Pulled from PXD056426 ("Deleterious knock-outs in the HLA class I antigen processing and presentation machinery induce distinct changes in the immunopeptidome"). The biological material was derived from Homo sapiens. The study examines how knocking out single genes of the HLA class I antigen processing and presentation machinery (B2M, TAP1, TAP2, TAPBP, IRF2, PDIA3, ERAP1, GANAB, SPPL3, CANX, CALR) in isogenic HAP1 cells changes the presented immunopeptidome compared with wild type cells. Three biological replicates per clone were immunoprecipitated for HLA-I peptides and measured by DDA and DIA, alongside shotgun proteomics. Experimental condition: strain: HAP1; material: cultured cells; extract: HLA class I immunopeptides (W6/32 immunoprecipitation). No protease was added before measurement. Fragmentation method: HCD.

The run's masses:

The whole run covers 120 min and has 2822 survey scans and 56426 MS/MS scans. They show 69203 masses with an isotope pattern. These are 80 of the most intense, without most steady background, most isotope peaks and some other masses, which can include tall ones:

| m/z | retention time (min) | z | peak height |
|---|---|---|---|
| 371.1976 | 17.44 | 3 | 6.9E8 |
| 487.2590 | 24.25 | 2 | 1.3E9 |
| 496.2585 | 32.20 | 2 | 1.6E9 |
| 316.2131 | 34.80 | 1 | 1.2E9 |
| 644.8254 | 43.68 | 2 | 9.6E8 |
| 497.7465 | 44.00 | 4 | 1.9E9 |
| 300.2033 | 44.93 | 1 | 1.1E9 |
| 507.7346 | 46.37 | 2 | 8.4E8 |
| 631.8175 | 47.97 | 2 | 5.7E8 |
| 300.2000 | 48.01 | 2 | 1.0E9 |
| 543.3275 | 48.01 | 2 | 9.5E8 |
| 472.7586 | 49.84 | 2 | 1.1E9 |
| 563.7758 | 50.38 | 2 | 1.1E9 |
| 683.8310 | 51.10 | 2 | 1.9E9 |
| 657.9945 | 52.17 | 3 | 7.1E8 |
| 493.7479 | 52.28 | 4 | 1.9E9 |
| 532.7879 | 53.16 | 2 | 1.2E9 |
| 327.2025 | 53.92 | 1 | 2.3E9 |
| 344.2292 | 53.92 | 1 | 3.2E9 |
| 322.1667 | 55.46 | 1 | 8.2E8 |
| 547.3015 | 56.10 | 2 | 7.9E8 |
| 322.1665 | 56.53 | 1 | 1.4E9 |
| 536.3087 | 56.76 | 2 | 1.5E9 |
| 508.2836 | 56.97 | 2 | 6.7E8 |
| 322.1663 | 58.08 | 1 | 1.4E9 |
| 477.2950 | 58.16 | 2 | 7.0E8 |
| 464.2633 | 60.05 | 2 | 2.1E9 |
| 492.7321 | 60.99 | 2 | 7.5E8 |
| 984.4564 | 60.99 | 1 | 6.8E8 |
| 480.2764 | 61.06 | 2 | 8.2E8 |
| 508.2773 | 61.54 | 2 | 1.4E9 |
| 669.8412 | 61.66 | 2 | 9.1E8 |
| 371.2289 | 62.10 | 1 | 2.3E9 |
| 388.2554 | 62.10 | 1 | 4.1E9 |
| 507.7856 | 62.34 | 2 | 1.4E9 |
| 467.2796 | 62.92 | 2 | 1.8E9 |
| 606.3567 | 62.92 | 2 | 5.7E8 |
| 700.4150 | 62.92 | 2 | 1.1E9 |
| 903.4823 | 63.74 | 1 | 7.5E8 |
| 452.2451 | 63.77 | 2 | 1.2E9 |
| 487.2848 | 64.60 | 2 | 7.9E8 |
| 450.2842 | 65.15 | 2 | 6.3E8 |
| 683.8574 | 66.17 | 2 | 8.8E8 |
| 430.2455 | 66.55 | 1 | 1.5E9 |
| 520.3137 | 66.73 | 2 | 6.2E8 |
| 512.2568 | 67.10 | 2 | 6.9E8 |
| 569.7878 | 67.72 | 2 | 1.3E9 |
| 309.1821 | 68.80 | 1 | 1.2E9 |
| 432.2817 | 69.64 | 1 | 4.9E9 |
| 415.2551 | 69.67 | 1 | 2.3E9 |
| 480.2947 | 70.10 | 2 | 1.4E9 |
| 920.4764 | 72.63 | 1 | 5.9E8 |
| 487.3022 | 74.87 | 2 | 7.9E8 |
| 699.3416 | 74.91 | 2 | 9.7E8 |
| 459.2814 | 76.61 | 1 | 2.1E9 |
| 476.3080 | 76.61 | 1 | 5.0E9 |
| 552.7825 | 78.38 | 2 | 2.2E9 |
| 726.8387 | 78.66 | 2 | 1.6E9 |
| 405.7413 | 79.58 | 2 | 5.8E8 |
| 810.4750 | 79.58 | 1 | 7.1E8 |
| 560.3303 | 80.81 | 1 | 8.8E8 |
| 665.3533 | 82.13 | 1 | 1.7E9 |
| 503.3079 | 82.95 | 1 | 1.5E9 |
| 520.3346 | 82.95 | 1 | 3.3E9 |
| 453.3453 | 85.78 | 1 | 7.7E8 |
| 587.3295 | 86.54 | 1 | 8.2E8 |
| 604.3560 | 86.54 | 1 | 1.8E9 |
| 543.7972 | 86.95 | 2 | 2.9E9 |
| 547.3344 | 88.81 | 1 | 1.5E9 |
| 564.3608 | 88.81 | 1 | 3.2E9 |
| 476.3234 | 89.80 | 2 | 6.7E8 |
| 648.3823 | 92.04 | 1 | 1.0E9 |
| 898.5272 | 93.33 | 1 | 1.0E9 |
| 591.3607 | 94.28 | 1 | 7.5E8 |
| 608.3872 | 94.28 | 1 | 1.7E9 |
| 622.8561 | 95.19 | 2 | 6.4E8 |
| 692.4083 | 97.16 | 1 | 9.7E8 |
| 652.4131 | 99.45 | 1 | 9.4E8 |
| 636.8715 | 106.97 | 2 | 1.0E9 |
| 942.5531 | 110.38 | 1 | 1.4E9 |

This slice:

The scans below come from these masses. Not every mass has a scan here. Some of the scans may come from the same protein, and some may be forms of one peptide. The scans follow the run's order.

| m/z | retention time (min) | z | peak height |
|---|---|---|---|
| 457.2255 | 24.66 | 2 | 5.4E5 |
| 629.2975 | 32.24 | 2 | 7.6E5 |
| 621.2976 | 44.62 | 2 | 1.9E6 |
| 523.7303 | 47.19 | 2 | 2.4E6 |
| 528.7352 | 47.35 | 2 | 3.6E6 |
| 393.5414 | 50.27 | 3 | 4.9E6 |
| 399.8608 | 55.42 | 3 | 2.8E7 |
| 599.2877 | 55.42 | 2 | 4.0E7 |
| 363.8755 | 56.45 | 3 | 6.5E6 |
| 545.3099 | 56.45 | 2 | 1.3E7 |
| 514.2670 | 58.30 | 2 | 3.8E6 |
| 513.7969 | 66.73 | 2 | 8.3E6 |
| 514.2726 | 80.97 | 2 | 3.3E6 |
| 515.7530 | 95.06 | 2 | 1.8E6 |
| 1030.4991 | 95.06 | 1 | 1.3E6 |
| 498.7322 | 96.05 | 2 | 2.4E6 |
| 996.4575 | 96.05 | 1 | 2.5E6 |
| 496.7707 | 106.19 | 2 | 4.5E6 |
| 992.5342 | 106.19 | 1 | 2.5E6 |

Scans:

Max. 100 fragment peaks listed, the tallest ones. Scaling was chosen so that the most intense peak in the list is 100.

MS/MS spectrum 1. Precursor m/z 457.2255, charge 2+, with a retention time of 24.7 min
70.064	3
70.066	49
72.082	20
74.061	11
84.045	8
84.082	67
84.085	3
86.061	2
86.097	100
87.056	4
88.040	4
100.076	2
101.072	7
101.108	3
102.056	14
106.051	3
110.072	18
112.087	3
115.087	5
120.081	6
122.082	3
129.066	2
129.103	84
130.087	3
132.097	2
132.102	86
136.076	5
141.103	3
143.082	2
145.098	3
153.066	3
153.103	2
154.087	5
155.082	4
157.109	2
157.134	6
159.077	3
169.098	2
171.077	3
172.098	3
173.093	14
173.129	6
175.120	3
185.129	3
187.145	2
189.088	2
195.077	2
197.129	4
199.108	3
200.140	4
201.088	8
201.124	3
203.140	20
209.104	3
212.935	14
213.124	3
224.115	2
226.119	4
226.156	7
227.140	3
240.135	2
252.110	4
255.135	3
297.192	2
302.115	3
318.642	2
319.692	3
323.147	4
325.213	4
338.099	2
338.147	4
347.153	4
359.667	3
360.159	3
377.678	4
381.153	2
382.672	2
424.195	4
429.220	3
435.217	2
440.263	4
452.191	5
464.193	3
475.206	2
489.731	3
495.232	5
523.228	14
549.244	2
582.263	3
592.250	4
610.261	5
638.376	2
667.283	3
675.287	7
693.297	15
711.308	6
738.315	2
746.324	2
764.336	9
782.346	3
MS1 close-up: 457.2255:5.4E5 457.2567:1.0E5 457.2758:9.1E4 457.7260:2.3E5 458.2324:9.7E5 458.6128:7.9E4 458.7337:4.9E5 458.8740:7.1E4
Annotated peaks: 132.102 (y1), 203.140 (y2), 201.088 (b2), 452.191 (b4), 523.228 (b5), 610.261 (b6), 711.308 (b7), 782.346 (b8), 185.129 (y2-18), 592.250 (b6-18), 693.297 (b7-18), 347.153 (b7-18^2+), 764.336 (b8-18), 382.672 (b8-18^2+), 173.093 (a2), 424.195 (a4), 495.232 (a5), 582.263 (a6), 323.147 (int. NHA), 381.153 (int. ENH), 74.061 (imm. T), 84.045 (imm. E-18), 86.097 (imm. L/I), 87.056 (imm. N), 102.056 (imm. E), 110.072 (imm. H)
Rank 1: AENHASTAL 0.98
Protein: Alsin (ALS2, Q96Q42)

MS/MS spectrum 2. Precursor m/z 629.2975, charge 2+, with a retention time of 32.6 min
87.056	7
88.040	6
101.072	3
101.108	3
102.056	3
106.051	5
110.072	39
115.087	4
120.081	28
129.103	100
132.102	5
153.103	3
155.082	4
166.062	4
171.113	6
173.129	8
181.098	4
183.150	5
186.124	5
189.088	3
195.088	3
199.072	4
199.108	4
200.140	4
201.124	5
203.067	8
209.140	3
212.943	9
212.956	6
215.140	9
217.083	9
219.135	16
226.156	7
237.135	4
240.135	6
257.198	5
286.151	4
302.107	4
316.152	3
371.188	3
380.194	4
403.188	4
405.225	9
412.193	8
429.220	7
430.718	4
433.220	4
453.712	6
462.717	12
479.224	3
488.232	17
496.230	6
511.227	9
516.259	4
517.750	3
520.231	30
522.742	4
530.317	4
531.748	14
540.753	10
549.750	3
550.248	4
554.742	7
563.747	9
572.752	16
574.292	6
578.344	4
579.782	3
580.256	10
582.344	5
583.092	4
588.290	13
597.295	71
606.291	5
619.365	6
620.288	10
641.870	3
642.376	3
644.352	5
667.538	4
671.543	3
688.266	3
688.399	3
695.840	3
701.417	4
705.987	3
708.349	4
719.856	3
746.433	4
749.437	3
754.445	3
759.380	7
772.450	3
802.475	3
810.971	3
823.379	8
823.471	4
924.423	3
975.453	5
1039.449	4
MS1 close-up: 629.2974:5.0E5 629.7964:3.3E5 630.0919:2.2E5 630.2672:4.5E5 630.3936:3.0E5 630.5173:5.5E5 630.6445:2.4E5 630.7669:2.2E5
Annotated peaks: 132.102 (y1), 219.135 (y2), 286.151 (b2), 433.220 (b3), 580.256 (b4), 708.349 (b5), 823.379 (b6), 412.193 (b6^2+), 924.423 (b7), 462.717 (b7^2+), 1039.449 (b8), 520.231 (b8^2+), 563.747 (b9^2+), 201.124 (y2-18), 316.152 (y3-18), 516.259 (b4-64), 644.352 (b5-64), 759.380 (b6-64), 403.188 (b6-18^2+), 453.712 (b7-18^2+), 975.453 (b8-64), 511.227 (b8-18^2+), 554.742 (b9-18^2+), 405.225 (a3), 597.295 (p-64^2+), 620.288 (p-18^2+), 88.040 (imm. D), 101.108 (imm. K), 102.056 (imm. E), 120.081 (imm. F)
Rank 1: REFM[Oxidation]KDTDSI 0.99
Protein: Exportin-1 (XPO1, O14980)

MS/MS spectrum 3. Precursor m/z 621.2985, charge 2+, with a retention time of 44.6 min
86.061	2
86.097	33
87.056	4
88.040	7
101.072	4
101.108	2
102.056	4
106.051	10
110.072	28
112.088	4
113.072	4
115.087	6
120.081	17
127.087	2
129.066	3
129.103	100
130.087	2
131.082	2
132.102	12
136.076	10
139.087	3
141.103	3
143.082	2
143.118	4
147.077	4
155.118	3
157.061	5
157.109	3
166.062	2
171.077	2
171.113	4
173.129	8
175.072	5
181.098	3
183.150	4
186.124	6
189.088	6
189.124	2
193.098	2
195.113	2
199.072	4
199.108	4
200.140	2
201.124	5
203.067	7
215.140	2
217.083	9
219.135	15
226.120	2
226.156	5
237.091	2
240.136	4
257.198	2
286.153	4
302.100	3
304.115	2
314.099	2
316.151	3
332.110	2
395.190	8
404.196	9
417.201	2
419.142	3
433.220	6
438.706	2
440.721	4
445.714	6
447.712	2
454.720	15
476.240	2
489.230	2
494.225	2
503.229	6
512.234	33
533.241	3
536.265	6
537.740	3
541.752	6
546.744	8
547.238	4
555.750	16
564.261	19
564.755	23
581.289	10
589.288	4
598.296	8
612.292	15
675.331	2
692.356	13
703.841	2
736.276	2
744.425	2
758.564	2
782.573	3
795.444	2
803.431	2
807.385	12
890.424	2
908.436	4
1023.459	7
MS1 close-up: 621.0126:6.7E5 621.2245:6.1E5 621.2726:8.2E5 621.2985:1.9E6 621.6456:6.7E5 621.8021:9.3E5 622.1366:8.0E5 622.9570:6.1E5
Compared with scan 2, the neutral mass is about 16.00 Da lighter. The peaks in common include that scan's b2, b3, y1 and y2. Moved by the same mass, divided by the ion's charge: that scan's b4 to 564.261, b5 to 692.356, b6 to 807.385, b6^2+ to 404.196, b7 to 908.436.
Annotated peaks: 132.102 (y1), 219.135 (y2), 286.153 (b2), 433.220 (b3), 564.261 (b4), 692.356 (b5), 807.385 (b6), 404.196 (b6^2+), 908.436 (b7), 454.720 (b7^2+), 1023.459 (b8), 512.234 (b8^2+), 555.750 (b9^2+), 201.124 (y2-18), 316.151 (y3-18), 417.201 (y4-18), 547.238 (b4-17), 675.331 (b5-17), 395.190 (b6-18^2+), 890.424 (b7-18), 445.714 (b7-18^2+), 503.229 (b8-18^2+), 546.744 (b9-18^2+), 536.265 (a4), 612.292 (p-18^2+), 304.115 (int. TDS), 314.099 (int. DTD-18), 332.110 (int. DTD), 419.142 (int. DTDS), 86.097 (imm. L/I), 88.040 (imm. D), 101.108 (imm. K), 102.056 (imm. E), 112.088 (imm. R-17), 120.081 (imm. F)
Rank 1: REFMKDTDSI 0.99
Protein: Exportin-1 (XPO1, O14980)

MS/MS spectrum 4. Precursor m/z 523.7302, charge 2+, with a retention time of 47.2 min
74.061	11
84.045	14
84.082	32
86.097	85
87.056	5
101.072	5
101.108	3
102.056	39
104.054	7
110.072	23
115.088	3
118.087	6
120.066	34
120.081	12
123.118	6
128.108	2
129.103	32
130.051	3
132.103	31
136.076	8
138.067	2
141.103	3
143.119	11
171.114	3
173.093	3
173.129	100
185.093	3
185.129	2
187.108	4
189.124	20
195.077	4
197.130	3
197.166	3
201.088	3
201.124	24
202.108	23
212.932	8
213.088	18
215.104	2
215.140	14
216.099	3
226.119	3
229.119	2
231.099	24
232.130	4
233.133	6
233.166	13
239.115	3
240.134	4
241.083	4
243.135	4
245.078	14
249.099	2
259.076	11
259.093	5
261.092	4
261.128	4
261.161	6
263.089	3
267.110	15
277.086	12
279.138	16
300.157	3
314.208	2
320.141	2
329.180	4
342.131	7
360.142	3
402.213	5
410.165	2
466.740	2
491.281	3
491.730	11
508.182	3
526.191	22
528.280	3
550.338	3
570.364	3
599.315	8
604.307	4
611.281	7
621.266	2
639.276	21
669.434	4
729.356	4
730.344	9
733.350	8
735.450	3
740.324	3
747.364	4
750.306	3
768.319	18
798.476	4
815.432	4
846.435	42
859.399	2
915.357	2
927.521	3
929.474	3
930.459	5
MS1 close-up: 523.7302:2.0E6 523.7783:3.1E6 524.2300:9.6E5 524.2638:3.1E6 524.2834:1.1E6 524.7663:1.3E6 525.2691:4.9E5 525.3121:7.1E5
Annotated peaks: 132.103 (y1), 279.138 (y2), 267.110 (b2), 526.191 (b5), 639.276 (b6), 320.141 (b6^2+), 768.319 (b7), 915.357 (b8), 215.140 (y2-64), 261.128 (y2-18), 249.099 (b2-18), 508.182 (b5-18), 621.266 (b6-18), 750.306 (b7-18), 239.115 (a2), 611.281 (a6), 740.324 (a7), 491.730 (p-64^2+), 84.045 (imm. E-18), 86.097 (imm. L/I), 102.056 (imm. E), 104.054 (imm. M), 110.072 (imm. H)
Rank 1: HEGSDIEM[Oxidation]L 0.99
Protein: Cell cycle progression protein 1 (CCPG1, Q9ULG6)

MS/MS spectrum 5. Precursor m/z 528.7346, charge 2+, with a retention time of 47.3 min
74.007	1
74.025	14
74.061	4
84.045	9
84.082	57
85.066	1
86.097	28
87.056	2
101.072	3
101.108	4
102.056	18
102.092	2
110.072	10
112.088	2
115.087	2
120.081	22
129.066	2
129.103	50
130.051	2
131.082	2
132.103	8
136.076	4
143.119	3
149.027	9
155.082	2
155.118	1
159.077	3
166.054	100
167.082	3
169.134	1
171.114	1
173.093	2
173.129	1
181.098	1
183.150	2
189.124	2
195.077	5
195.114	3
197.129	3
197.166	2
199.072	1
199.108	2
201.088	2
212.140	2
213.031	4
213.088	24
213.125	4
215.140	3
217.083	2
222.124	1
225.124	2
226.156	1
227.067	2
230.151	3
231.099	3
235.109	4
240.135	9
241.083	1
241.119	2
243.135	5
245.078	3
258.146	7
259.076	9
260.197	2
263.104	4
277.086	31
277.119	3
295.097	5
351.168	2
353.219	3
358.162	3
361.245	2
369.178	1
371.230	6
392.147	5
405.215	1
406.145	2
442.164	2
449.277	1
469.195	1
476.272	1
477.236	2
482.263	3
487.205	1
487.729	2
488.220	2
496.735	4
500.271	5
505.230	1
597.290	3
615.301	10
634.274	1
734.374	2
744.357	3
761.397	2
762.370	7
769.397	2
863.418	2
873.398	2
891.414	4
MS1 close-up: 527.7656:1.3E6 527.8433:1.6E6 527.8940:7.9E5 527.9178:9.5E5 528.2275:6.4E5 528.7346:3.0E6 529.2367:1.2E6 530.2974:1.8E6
Annotated peaks: 166.054 (y1), 295.097 (y2), 442.164 (y3), 258.146 (b2), 371.230 (b3), 500.271 (b4), 615.301 (b5), 762.370 (b6), 891.414 (b7), 231.099 (y2-64), 277.086 (y2-18), 240.135 (b2-18), 241.119 (b2-17), 353.219 (b3-18), 482.263 (b4-18), 597.290 (b5-18), 744.357 (b6-18), 873.398 (b7-18), 101.108 (a1), 230.151 (a2), 734.374 (a6), 863.418 (a7), 496.735 (p-64^2+), 215.140 (int. EL-28), 217.083 (int. ED-28), 225.124 (int. EL-18), 227.067 (int. ED-18), 235.109 (int. DF-28), 243.135 (int. EL), 245.078 (int. ED), 263.104 (int. DF), 277.119 (int. FE), 358.162 (int. LED), 392.147 (int. EDF), 487.205 (int. ELED), 505.230 (int. LEDF), 84.045 (imm. E-18), 84.082 (imm. K-17), 86.097 (imm. L/I), 102.056 (imm. E), 120.081 (imm. F)
Rank 1: KELEDFEM[Oxidation] 0.99
Protein: ATP-binding cassette sub-family F member 2 (ABCF2, Q9UG63)

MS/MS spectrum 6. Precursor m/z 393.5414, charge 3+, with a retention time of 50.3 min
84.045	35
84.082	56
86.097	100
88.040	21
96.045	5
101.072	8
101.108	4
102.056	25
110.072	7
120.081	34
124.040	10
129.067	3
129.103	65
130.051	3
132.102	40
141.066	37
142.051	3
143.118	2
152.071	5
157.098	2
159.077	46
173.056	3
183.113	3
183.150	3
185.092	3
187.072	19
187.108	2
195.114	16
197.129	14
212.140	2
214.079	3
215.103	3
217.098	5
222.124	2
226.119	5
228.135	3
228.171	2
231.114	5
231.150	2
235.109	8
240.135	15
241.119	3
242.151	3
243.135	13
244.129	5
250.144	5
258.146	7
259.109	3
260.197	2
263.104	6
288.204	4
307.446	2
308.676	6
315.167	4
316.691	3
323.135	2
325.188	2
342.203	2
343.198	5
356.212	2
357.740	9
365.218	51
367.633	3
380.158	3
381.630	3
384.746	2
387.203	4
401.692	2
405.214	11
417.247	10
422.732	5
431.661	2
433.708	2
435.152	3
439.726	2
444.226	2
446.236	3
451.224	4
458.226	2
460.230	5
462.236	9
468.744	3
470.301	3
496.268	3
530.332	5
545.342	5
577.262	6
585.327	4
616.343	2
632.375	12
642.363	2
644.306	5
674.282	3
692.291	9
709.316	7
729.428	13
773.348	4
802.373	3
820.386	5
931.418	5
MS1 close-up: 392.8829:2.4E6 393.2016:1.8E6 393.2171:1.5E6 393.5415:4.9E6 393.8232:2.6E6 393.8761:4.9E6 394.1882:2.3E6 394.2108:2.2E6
Annotated peaks: 132.102 (y1), 258.146 (b2), 405.214 (b3), 462.236 (b4), 577.262 (b5), 692.291 (b6), 820.386 (b7), 460.230 (b8^2+), 242.151 (y2-18), 243.135 (y2-17), 342.203 (y3-17), 470.301 (y4-17), 585.327 (y5-17), 240.135 (b2-18), 241.119 (b2-17), 387.203 (b3-18), 444.226 (b4-18), 674.282 (b6-18), 802.373 (b7-18), 401.692 (b7-18^2+), 451.224 (b8-18^2+), 101.108 (a1), 343.198 (int. DKV), 435.152 (int. FGDD), 458.226 (int. DDKV), 84.045 (imm. E-18), 84.082 (imm. K-17), 86.097 (imm. L/I), 88.040 (imm. D), 101.072 (imm. Q), 102.056 (imm. E), 120.081 (imm. F)
Rank 1: KEFGDDKVQL 0.99
Protein: Inhibitor of growth protein 4 (ING4, Q9UNL4)
Looks chimeric with: GEFDPSKERL (3+), giving 187.072 (b2), 288.204 (y2), 417.247 (y3), 545.342 (y4), 632.375 (y5), 729.428 (y6)

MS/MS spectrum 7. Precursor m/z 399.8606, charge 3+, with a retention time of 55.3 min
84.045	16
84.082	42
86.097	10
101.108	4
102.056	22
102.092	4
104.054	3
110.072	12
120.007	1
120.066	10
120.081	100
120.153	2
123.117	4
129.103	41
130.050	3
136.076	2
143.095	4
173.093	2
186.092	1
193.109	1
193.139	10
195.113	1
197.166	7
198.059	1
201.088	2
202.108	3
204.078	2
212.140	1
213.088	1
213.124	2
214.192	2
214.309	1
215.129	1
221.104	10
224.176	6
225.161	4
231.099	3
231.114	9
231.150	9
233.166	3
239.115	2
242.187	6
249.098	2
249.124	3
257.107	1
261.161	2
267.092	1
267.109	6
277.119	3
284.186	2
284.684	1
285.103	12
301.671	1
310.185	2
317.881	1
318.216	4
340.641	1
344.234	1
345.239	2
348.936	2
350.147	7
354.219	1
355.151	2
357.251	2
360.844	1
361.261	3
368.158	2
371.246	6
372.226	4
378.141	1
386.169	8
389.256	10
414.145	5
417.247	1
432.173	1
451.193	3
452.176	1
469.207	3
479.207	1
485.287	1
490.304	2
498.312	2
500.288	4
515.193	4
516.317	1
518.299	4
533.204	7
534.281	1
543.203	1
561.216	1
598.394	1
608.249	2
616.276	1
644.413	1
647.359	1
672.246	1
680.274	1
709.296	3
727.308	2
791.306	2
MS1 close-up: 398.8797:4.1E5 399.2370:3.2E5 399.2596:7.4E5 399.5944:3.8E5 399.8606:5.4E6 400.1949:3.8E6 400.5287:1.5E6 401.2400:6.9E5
Annotated peaks: 120.066 (y1), 386.169 (y3), 533.204 (y4), 267.109 (y4^2+), 680.274 (y5), 340.641 (y5^2+), 242.187 (b2), 389.256 (b3), 518.299 (b4), 102.056 (y1-18), 231.099 (y2-18), 368.158 (y3-18), 469.207 (y4-64), 515.193 (y4-18), 616.276 (y5-64), 791.306 (y6-18), 224.176 (b2-18), 225.161 (b2-17), 371.246 (b3-18), 372.226 (b3-17), 500.288 (b4-18), 647.359 (b5-18), 101.108 (a1), 214.192 (a2), 361.261 (a3), 490.304 (a4), 233.166 (int. LF-28), 249.124 (int. FE-28), 257.107 (int. M[Oxidation]H-28), 261.161 (int. LF), 277.119 (int. FE), 285.103 (int. M[Oxidation]H), 414.145 (int. M[Oxidation]HE), 432.173 (int. FM[Oxidation]H), 561.216 (int. EFM[Oxidation]H), 84.045 (imm. E-18), 84.082 (imm. K-17), 86.097 (imm. L/I), 104.054 (imm. M), 110.072 (imm. H), 120.081 (imm. F)
Rank 1: KLFEFM[Oxidation]HET 0.99
Protein: Exportin-1 (XPO1, O14980)

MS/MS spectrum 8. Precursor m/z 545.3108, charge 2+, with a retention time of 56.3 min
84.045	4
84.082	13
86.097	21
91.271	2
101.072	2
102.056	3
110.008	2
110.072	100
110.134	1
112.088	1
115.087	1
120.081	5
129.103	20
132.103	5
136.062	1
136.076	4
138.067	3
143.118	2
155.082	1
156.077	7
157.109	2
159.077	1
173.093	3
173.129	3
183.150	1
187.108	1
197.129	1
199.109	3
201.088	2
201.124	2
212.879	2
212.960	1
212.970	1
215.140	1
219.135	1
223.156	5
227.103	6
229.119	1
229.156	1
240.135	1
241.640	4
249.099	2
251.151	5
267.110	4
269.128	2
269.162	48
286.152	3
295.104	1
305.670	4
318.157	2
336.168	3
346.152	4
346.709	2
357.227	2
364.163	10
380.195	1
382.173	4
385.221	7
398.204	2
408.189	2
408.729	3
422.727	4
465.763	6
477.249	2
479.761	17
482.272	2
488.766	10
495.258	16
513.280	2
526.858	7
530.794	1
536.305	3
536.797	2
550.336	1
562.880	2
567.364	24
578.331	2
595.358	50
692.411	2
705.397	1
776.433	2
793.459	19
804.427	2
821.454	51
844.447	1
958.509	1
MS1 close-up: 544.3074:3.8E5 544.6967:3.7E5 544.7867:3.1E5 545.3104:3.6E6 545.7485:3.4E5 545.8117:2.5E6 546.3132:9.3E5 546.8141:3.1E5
Annotated peaks: 132.103 (y1), 269.162 (y2), 398.204 (y3), 495.258 (y4), 705.397 (y6), 286.152 (b2), 385.221 (b3), 482.272 (b4), 241.640 (b4^2+), 595.358 (b5), 692.411 (b6), 346.709 (b6^2+), 821.454 (b7), 958.509 (b8), 479.761 (b8^2+), 251.151 (y2-18), 380.195 (y3-18), 477.249 (y4-18), 269.128 (b2-17), 578.331 (b5-17), 804.427 (b7-17), 357.227 (a3), 567.364 (a5), 793.459 (a7), 536.305 (p-18^2+), 536.797 (p-17^2+), 197.129 (int. VP), 199.109 (int. PE-28), 201.124 (int. EV-28), 227.103 (int. PE), 229.119 (int. EV), 249.099 (int. EH-18), 267.110 (int. EH), 346.152 (int. PEH-18), 364.163 (int. PEH), 84.045 (imm. E-18), 86.097 (imm. L/I), 102.056 (imm. E), 110.072 (imm. H), 112.088 (imm. R-17)
Rank 1: REVPIPEHI 0.99
Protein: ATP-binding cassette sub-family F member 2 (ABCF2, Q9UG63)

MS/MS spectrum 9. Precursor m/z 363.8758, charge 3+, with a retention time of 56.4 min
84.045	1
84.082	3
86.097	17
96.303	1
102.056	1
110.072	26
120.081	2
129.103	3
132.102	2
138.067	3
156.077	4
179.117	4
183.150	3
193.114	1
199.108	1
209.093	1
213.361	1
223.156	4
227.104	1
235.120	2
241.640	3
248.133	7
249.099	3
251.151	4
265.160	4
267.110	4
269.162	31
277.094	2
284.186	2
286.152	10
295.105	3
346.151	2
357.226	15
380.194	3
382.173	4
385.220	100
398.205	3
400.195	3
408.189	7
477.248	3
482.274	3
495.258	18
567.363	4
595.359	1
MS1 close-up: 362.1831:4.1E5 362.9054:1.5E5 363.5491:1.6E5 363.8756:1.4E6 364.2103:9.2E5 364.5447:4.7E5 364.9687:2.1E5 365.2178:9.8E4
Same neutral mass as scan 8, at another charge and at about the same time. The peaks in common include scan 8's b3, b4, b4^2+, b5, y1, y2, y3 and y4.
Annotated peaks: 132.102 (y1), 269.162 (y2), 398.205 (y3), 495.258 (y4), 248.133 (y4^2+), 286.152 (b2), 385.220 (b3), 193.114 (b3^2+), 482.274 (b4), 241.640 (b4^2+), 595.359 (b5), 251.151 (y2-18), 380.194 (y3-18), 477.248 (y4-18), 357.226 (a3), 567.363 (a5), 199.108 (int. PE-28), 209.093 (int. PE-18), 227.104 (int. PE), 249.099 (int. EH-18), 267.110 (int. EH), 84.045 (imm. E-18), 86.097 (imm. L/I), 102.056 (imm. E), 110.072 (imm. H)
Rank 1: REVPIPEHI 0.99
Protein: ATP-binding cassette sub-family F member 2 (ABCF2, Q9UG63)

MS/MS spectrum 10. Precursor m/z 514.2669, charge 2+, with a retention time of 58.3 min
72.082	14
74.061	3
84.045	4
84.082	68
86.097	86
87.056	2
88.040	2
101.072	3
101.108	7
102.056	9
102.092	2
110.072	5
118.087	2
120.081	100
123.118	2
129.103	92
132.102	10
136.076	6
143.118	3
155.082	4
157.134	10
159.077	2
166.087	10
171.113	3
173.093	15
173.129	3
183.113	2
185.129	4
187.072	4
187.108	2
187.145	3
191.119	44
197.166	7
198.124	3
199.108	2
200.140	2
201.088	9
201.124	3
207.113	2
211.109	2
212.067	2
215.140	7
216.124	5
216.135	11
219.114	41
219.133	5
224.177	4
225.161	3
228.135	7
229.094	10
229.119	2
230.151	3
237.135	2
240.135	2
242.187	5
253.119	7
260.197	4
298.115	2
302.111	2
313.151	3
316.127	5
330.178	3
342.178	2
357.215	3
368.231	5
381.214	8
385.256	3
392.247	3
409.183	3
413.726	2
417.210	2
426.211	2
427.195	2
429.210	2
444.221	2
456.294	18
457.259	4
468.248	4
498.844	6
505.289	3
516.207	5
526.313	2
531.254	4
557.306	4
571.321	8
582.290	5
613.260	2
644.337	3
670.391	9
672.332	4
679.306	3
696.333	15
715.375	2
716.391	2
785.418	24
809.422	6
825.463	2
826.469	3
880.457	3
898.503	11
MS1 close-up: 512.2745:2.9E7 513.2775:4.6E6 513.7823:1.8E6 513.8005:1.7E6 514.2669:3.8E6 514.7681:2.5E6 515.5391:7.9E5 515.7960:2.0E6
Annotated peaks: 166.087 (y1), 253.119 (y2), 381.214 (y3), 468.248 (y4), 582.290 (y5), 696.333 (y6), 809.422 (y7), 880.457 (y8), 219.114 (b2), 679.306 (y6-17), 191.119 (a2), 298.115 (int. NNS-18), 316.127 (int. NNS), 330.178 (int. NSK), 342.178 (int. INN), 417.210 (int. NSKS), 429.210 (int. INNS), 444.221 (int. NNSK), 84.082 (imm. K-17), 86.097 (imm. L/I), 87.056 (imm. N), 101.108 (imm. K), 120.081 (imm. F)
Rank 1: FAINNSKSF 0.99
Protein: GTPase NRas (NRAS, P01111)
Looks chimeric with: KLDVDAPRL (2+), giving 132.102 (y1), 242.187 (b2), 357.215 (b3), 385.256 (y3), 456.294 (y4), 571.321 (y5), 670.391 (y6), 785.418 (y7), 898.503 (y8)

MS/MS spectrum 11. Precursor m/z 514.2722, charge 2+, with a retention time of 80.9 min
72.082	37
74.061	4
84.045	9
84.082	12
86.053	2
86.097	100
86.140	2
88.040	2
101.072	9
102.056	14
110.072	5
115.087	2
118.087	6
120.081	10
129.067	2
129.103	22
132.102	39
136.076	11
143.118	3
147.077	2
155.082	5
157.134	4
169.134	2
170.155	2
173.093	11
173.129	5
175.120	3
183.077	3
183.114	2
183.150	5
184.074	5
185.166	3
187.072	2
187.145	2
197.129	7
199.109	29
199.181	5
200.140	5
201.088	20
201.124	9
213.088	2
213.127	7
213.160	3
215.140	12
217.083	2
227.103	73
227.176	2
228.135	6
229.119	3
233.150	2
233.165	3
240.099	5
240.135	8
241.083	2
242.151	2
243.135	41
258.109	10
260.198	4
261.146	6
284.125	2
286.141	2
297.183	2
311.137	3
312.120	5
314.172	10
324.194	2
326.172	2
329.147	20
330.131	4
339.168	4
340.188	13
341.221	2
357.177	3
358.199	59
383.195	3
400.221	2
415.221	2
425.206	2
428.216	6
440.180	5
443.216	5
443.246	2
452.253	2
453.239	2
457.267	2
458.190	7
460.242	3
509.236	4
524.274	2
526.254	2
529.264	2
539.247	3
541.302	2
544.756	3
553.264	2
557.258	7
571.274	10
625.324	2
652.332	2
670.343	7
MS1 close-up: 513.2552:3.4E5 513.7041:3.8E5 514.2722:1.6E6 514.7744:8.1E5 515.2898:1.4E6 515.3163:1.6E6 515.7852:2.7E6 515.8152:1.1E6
Annotated peaks: 132.102 (y1), 261.146 (y2), 358.199 (y3), 457.267 (y4), 243.135 (b2), 314.172 (b3), 443.216 (b4), 571.274 (b5), 670.343 (b6), 340.188 (y3-18), 425.206 (b4-18), 553.264 (b5-18), 652.332 (b6-18), 215.140 (a2), 415.221 (a4), 169.134 (int. VP-28), 173.093 (int. EA-28), 183.077 (int. EA-18), 197.129 (int. VP), 199.109 (int. PE-28), 200.140 (int. QV-28), 201.088 (int. EA), 227.103 (int. PE), 228.135 (int. QV), 240.099 (int. EQ-18), 258.109 (int. EQ), 311.137 (int. AEQ-18), 312.120 (int. EAE-18), 326.172 (int. VPE), 329.147 (int. AEQ), 330.131 (int. EAE), 339.168 (int. EQV-18), 357.177 (int. EQV), 428.216 (int. AEQV), 458.190 (int. EAEQ), 72.082 (imm. V), 84.045 (imm. E-18), 86.097 (imm. L/I), 101.072 (imm. Q), 102.056 (imm. E)
Rank 1: IEAEQVPEL 0.99
Protein: Proteasome adapter and scaffold protein ECM29 (ECPAS, Q5VYK3)

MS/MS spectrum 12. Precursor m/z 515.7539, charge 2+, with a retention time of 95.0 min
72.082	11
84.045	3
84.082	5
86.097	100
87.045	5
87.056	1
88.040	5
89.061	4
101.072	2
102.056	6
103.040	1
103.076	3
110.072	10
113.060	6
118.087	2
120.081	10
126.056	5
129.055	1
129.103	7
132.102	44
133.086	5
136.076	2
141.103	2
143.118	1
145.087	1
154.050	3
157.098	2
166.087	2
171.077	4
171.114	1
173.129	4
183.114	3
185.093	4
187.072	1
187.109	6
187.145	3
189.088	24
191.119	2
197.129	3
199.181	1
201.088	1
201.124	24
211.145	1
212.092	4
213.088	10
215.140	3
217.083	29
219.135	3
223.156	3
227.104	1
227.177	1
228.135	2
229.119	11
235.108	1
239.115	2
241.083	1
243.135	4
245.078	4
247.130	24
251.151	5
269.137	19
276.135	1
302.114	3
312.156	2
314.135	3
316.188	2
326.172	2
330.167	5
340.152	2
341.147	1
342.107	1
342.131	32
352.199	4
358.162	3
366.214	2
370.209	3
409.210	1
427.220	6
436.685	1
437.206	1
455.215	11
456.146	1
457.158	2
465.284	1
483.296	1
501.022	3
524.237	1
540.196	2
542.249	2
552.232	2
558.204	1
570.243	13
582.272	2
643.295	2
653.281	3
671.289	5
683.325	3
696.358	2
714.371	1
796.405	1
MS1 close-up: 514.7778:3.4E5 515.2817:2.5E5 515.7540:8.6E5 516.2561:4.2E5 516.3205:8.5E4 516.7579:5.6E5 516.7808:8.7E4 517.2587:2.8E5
Annotated peaks: 132.102 (y1), 247.130 (y2), 217.083 (b2), 330.167 (b3), 427.220 (b4), 542.249 (b5), 671.289 (b6), 229.119 (y2-18), 683.325 (y6-18), 796.405 (y7-18), 312.156 (b3-18), 409.210 (b4-18), 524.237 (b5-18), 653.281 (b6-18), 189.088 (a2), 643.295 (a6), 185.093 (int. PD-28), 211.145 (int. LP), 213.088 (int. PD), 215.140 (int. EL-28), 243.135 (int. EL), 245.078 (int. DE), 326.172 (int. LPD), 340.152 (int. DEI-18), 342.131 (int. PDE), 358.162 (int. DEI), 455.215 (int. ELPD), 570.243 (int. PDEID), 84.045 (imm. E-18), 86.097 (imm. L/I), 88.040 (imm. D), 102.056 (imm. E)
Rank 1: SELPDEIDI 0.99
Protein: Spliceosome RNA helicase DDX39B (DDX39B, Q13838)

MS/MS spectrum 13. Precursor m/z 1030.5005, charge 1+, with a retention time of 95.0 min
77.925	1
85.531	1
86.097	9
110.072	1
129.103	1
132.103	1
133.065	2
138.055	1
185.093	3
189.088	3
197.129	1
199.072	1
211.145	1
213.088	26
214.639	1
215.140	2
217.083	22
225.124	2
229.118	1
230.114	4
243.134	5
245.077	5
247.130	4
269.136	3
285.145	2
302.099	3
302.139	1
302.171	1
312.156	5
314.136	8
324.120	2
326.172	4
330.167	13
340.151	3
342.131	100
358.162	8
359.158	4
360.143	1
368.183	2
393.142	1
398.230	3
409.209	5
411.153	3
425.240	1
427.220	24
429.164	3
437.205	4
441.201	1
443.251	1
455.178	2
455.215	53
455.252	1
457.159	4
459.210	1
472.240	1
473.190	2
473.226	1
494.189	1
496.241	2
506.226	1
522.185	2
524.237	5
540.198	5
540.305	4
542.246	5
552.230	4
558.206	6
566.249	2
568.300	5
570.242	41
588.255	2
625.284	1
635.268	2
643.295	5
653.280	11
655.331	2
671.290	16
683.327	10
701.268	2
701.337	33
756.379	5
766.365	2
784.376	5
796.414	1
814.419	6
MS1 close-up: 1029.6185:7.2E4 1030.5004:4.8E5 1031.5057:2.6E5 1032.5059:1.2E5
The same neutral mass as scan 12, in a different charge state and at about the same time. Recurring here: scan 12's b2, b3, b4, b5, b6, y1 and y2.
Annotated peaks: 132.103 (y1), 247.130 (y2), 701.337 (y6), 814.419 (y7), 217.083 (b2), 330.167 (b3), 427.220 (b4), 542.246 (b5), 671.290 (b6), 784.376 (b7), 229.118 (y2-18), 683.327 (y6-18), 796.414 (y7-18), 409.209 (b4-18), 524.237 (b5-18), 653.280 (b6-18), 766.365 (b7-18), 189.088 (a2), 302.171 (a3), 643.295 (a6), 756.379 (a7), 324.120 (int. PDE-18), 326.172 (int. LPD), 340.151 (int. DEI-18), 342.131 (int. PDE), 358.162 (int. DEI), 455.215 (int. ELPD), 473.190 (int. DEID), 570.242 (int. PDEID), 86.097 (imm. L/I)
Rank 1: SELPDEIDI 0.99
Protein: Spliceosome RNA helicase DDX39B (DDX39B, Q13838)

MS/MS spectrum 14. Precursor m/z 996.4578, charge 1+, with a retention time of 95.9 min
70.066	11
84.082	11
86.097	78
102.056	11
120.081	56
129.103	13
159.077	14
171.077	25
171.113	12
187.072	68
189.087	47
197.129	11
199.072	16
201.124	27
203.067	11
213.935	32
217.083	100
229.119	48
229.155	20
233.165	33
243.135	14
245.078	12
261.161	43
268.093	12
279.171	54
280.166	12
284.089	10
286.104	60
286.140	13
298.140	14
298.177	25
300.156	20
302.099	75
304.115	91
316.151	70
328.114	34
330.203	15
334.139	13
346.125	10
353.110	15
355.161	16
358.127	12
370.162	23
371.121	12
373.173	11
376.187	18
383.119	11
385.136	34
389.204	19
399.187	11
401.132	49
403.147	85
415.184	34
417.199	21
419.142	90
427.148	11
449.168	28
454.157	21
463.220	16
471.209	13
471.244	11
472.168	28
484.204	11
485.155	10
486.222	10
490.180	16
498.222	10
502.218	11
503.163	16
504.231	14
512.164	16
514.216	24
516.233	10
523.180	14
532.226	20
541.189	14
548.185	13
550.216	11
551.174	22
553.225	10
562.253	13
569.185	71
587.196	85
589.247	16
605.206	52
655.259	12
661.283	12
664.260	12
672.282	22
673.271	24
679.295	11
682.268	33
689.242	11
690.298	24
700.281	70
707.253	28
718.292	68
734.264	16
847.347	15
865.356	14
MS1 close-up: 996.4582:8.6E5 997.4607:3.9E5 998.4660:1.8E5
Annotated peaks: 279.171 (y2), 187.072 (b2), 302.099 (b3), 403.147 (b4), 490.180 (b5), 605.206 (b6), 718.292 (b7), 865.356 (b8), 261.161 (y2-18), 385.136 (b4-18), 472.168 (b5-18), 587.196 (b6-18), 700.281 (b7-18), 847.347 (b8-18), 159.077 (a2), 690.298 (a7), 286.104 (int. DTS-18), 298.140 (int. SDL-18), 304.115 (int. DTS), 316.151 (int. SDL), 328.114 (int. EDT-18), 346.125 (int. EDT), 376.187 (int. DLF), 417.199 (int. TSDL), 419.142 (int. DTSD), 463.220 (int. SDLF), 86.097 (imm. L/I), 102.056 (imm. E), 120.081 (imm. F)
Rank 1: GEDTSDLFL 0.99
Protein: Exportin-1 (XPO1, O14980)

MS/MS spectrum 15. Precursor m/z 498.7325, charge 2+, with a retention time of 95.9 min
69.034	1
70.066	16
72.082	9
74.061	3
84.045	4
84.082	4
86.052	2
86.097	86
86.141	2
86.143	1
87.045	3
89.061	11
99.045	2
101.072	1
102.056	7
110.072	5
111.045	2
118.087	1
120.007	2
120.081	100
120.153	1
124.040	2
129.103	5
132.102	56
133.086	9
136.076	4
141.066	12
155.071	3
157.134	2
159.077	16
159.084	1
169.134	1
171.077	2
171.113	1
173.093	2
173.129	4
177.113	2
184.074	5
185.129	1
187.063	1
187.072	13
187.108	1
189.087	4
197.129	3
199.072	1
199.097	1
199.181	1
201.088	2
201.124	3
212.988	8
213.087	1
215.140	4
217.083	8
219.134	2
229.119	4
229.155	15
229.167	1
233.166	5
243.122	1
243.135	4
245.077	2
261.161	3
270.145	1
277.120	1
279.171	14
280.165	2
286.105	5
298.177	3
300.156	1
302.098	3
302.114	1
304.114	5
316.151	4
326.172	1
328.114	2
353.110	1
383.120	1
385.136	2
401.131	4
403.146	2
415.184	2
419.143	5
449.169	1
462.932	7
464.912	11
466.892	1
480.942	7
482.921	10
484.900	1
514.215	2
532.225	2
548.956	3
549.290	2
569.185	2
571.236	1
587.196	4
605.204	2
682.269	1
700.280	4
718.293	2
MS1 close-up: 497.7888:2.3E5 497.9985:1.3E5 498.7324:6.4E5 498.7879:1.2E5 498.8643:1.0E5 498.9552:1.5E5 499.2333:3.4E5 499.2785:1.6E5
The same neutral mass as scan 14, at another charge and at about the same time. Recurring here: scan 14's b2, b3, b4, b6, b7 and y2.
Annotated peaks: 132.102 (y1), 279.171 (y2), 187.072 (b2), 302.098 (b3), 403.146 (b4), 605.204 (b6), 718.293 (b7), 261.161 (y2-18), 385.136 (b4-18), 587.196 (b6-18), 700.280 (b7-18), 159.077 (a2), 171.077 (int. TS-18), 189.087 (int. TS), 199.072 (int. DT-18), 201.124 (int. DL-28), 217.083 (int. DT), 229.119 (int. DL), 245.077 (int. ED), 286.105 (int. DTS-18), 304.114 (int. DTS), 316.151 (int. SDL), 419.143 (int. DTSD), 74.061 (imm. T), 84.045 (imm. E-18), 86.097 (imm. L/I), 102.056 (imm. E), 120.081 (imm. F)
Rank 1: GEDTSDLFL 0.99
Protein: Exportin-1 (XPO1, O14980)

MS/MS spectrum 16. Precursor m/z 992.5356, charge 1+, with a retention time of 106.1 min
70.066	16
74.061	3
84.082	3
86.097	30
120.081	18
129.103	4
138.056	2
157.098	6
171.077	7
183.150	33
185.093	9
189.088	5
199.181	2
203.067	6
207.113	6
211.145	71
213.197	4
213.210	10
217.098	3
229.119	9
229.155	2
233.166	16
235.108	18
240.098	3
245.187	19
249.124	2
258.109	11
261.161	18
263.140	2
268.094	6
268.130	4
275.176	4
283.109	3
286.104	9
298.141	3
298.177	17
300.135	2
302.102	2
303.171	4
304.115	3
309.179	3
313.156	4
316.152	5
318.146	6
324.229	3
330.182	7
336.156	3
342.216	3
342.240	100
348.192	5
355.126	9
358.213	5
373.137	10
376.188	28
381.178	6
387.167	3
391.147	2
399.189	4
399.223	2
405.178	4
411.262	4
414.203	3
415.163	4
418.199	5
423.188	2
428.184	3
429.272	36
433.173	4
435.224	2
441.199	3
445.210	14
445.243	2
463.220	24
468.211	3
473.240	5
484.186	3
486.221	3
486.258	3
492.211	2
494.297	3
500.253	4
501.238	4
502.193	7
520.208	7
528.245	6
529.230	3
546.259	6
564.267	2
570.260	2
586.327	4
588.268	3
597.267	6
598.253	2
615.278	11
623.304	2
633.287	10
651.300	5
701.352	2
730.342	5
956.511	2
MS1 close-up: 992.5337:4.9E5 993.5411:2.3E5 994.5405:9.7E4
Annotated peaks: 245.187 (y2), 342.240 (y3), 429.272 (y4), 261.161 (b2), 376.188 (b3), 463.220 (b4), 564.267 (b5), 651.300 (b6), 324.229 (y3-18), 411.262 (y4-18), 445.210 (b4-18), 546.259 (b5-18), 633.287 (b6-18), 730.342 (b7-18), 233.166 (a2), 348.192 (a3), 435.224 (a4), 623.304 (a6), 157.098 (int. SP-28), 171.077 (int. ST-18), 183.150 (int. PL-28), 185.093 (int. SP), 189.088 (int. ST), 203.067 (int. DS), 211.145 (int. PL), 229.119 (int. LD), 286.104 (int. DST-18), 298.141 (int. LDS-18), 298.177 (int. SPL), 304.115 (int. DST), 316.152 (int. LDS), 391.147 (int. DSTS), 399.223 (int. TSPL), 70.066 (imm. P), 74.061 (imm. T), 86.097 (imm. L/I), 120.081 (imm. F)
Rank 1: FLDSTSPLL 0.99
Protein: Proteasome adapter and scaffold protein ECM29 (ECPAS, Q5VYK3)

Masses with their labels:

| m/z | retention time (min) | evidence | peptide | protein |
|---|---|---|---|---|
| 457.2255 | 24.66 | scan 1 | AENHASTAL | ALS2 |
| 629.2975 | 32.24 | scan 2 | REFM[Oxidation]KDTDSI | XPO1 |
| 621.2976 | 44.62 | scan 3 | REFMKDTDSI | XPO1 |
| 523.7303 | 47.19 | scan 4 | HEGSDIEM[Oxidation]L | CCPG1 |
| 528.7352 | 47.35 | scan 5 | KELEDFEM[Oxidation] | ABCF2 |
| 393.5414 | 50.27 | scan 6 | KEFGDDKVQL | ING4 |
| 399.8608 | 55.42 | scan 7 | KLFEFM[Oxidation]HET | XPO1 |
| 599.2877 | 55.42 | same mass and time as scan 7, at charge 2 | KLFEFM[Oxidation]HET | XPO1 |
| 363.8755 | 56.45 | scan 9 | REVPIPEHI | ABCF2 |
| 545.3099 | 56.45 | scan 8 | REVPIPEHI | ABCF2 |
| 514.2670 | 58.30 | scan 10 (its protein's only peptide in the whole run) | FAINNSKSF | NRAS (rests on one peptide) |
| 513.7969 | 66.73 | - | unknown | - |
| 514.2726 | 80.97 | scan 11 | IEAEQVPEL | ECPAS |
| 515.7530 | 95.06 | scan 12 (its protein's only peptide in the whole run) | SELPDEIDI | DDX39B (rests on one peptide) |
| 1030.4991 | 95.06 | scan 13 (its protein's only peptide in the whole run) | SELPDEIDI | DDX39B (rests on one peptide) |
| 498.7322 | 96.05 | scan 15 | GEDTSDLFL | XPO1 |
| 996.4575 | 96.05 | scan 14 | GEDTSDLFL | XPO1 |
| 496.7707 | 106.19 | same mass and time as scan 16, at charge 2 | FLDSTSPLL | ECPAS |
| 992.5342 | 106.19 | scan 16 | FLDSTSPLL | ECPAS |

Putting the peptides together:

- Scans 2, 3, 7, 14 and 15: 3 peptides of Exportin-1 (XPO1, O14980). These scans cover residues 442-451, 568-576 and 1027-1035 of its 1071 residues.
- Scans 5, 8 and 9: 2 peptides of ATP-binding cassette sub-family F member 2 (ABCF2, Q9UG63). These scans cover residues 58-65 and 134-142 of its 623 residues.
- Scans 11 and 16: 2 peptides of Proteasome adapter and scaffold protein ECM29 (ECPAS, Q5VYK3). These scans cover residues 251-259 and 801-809 of its 1845 residues.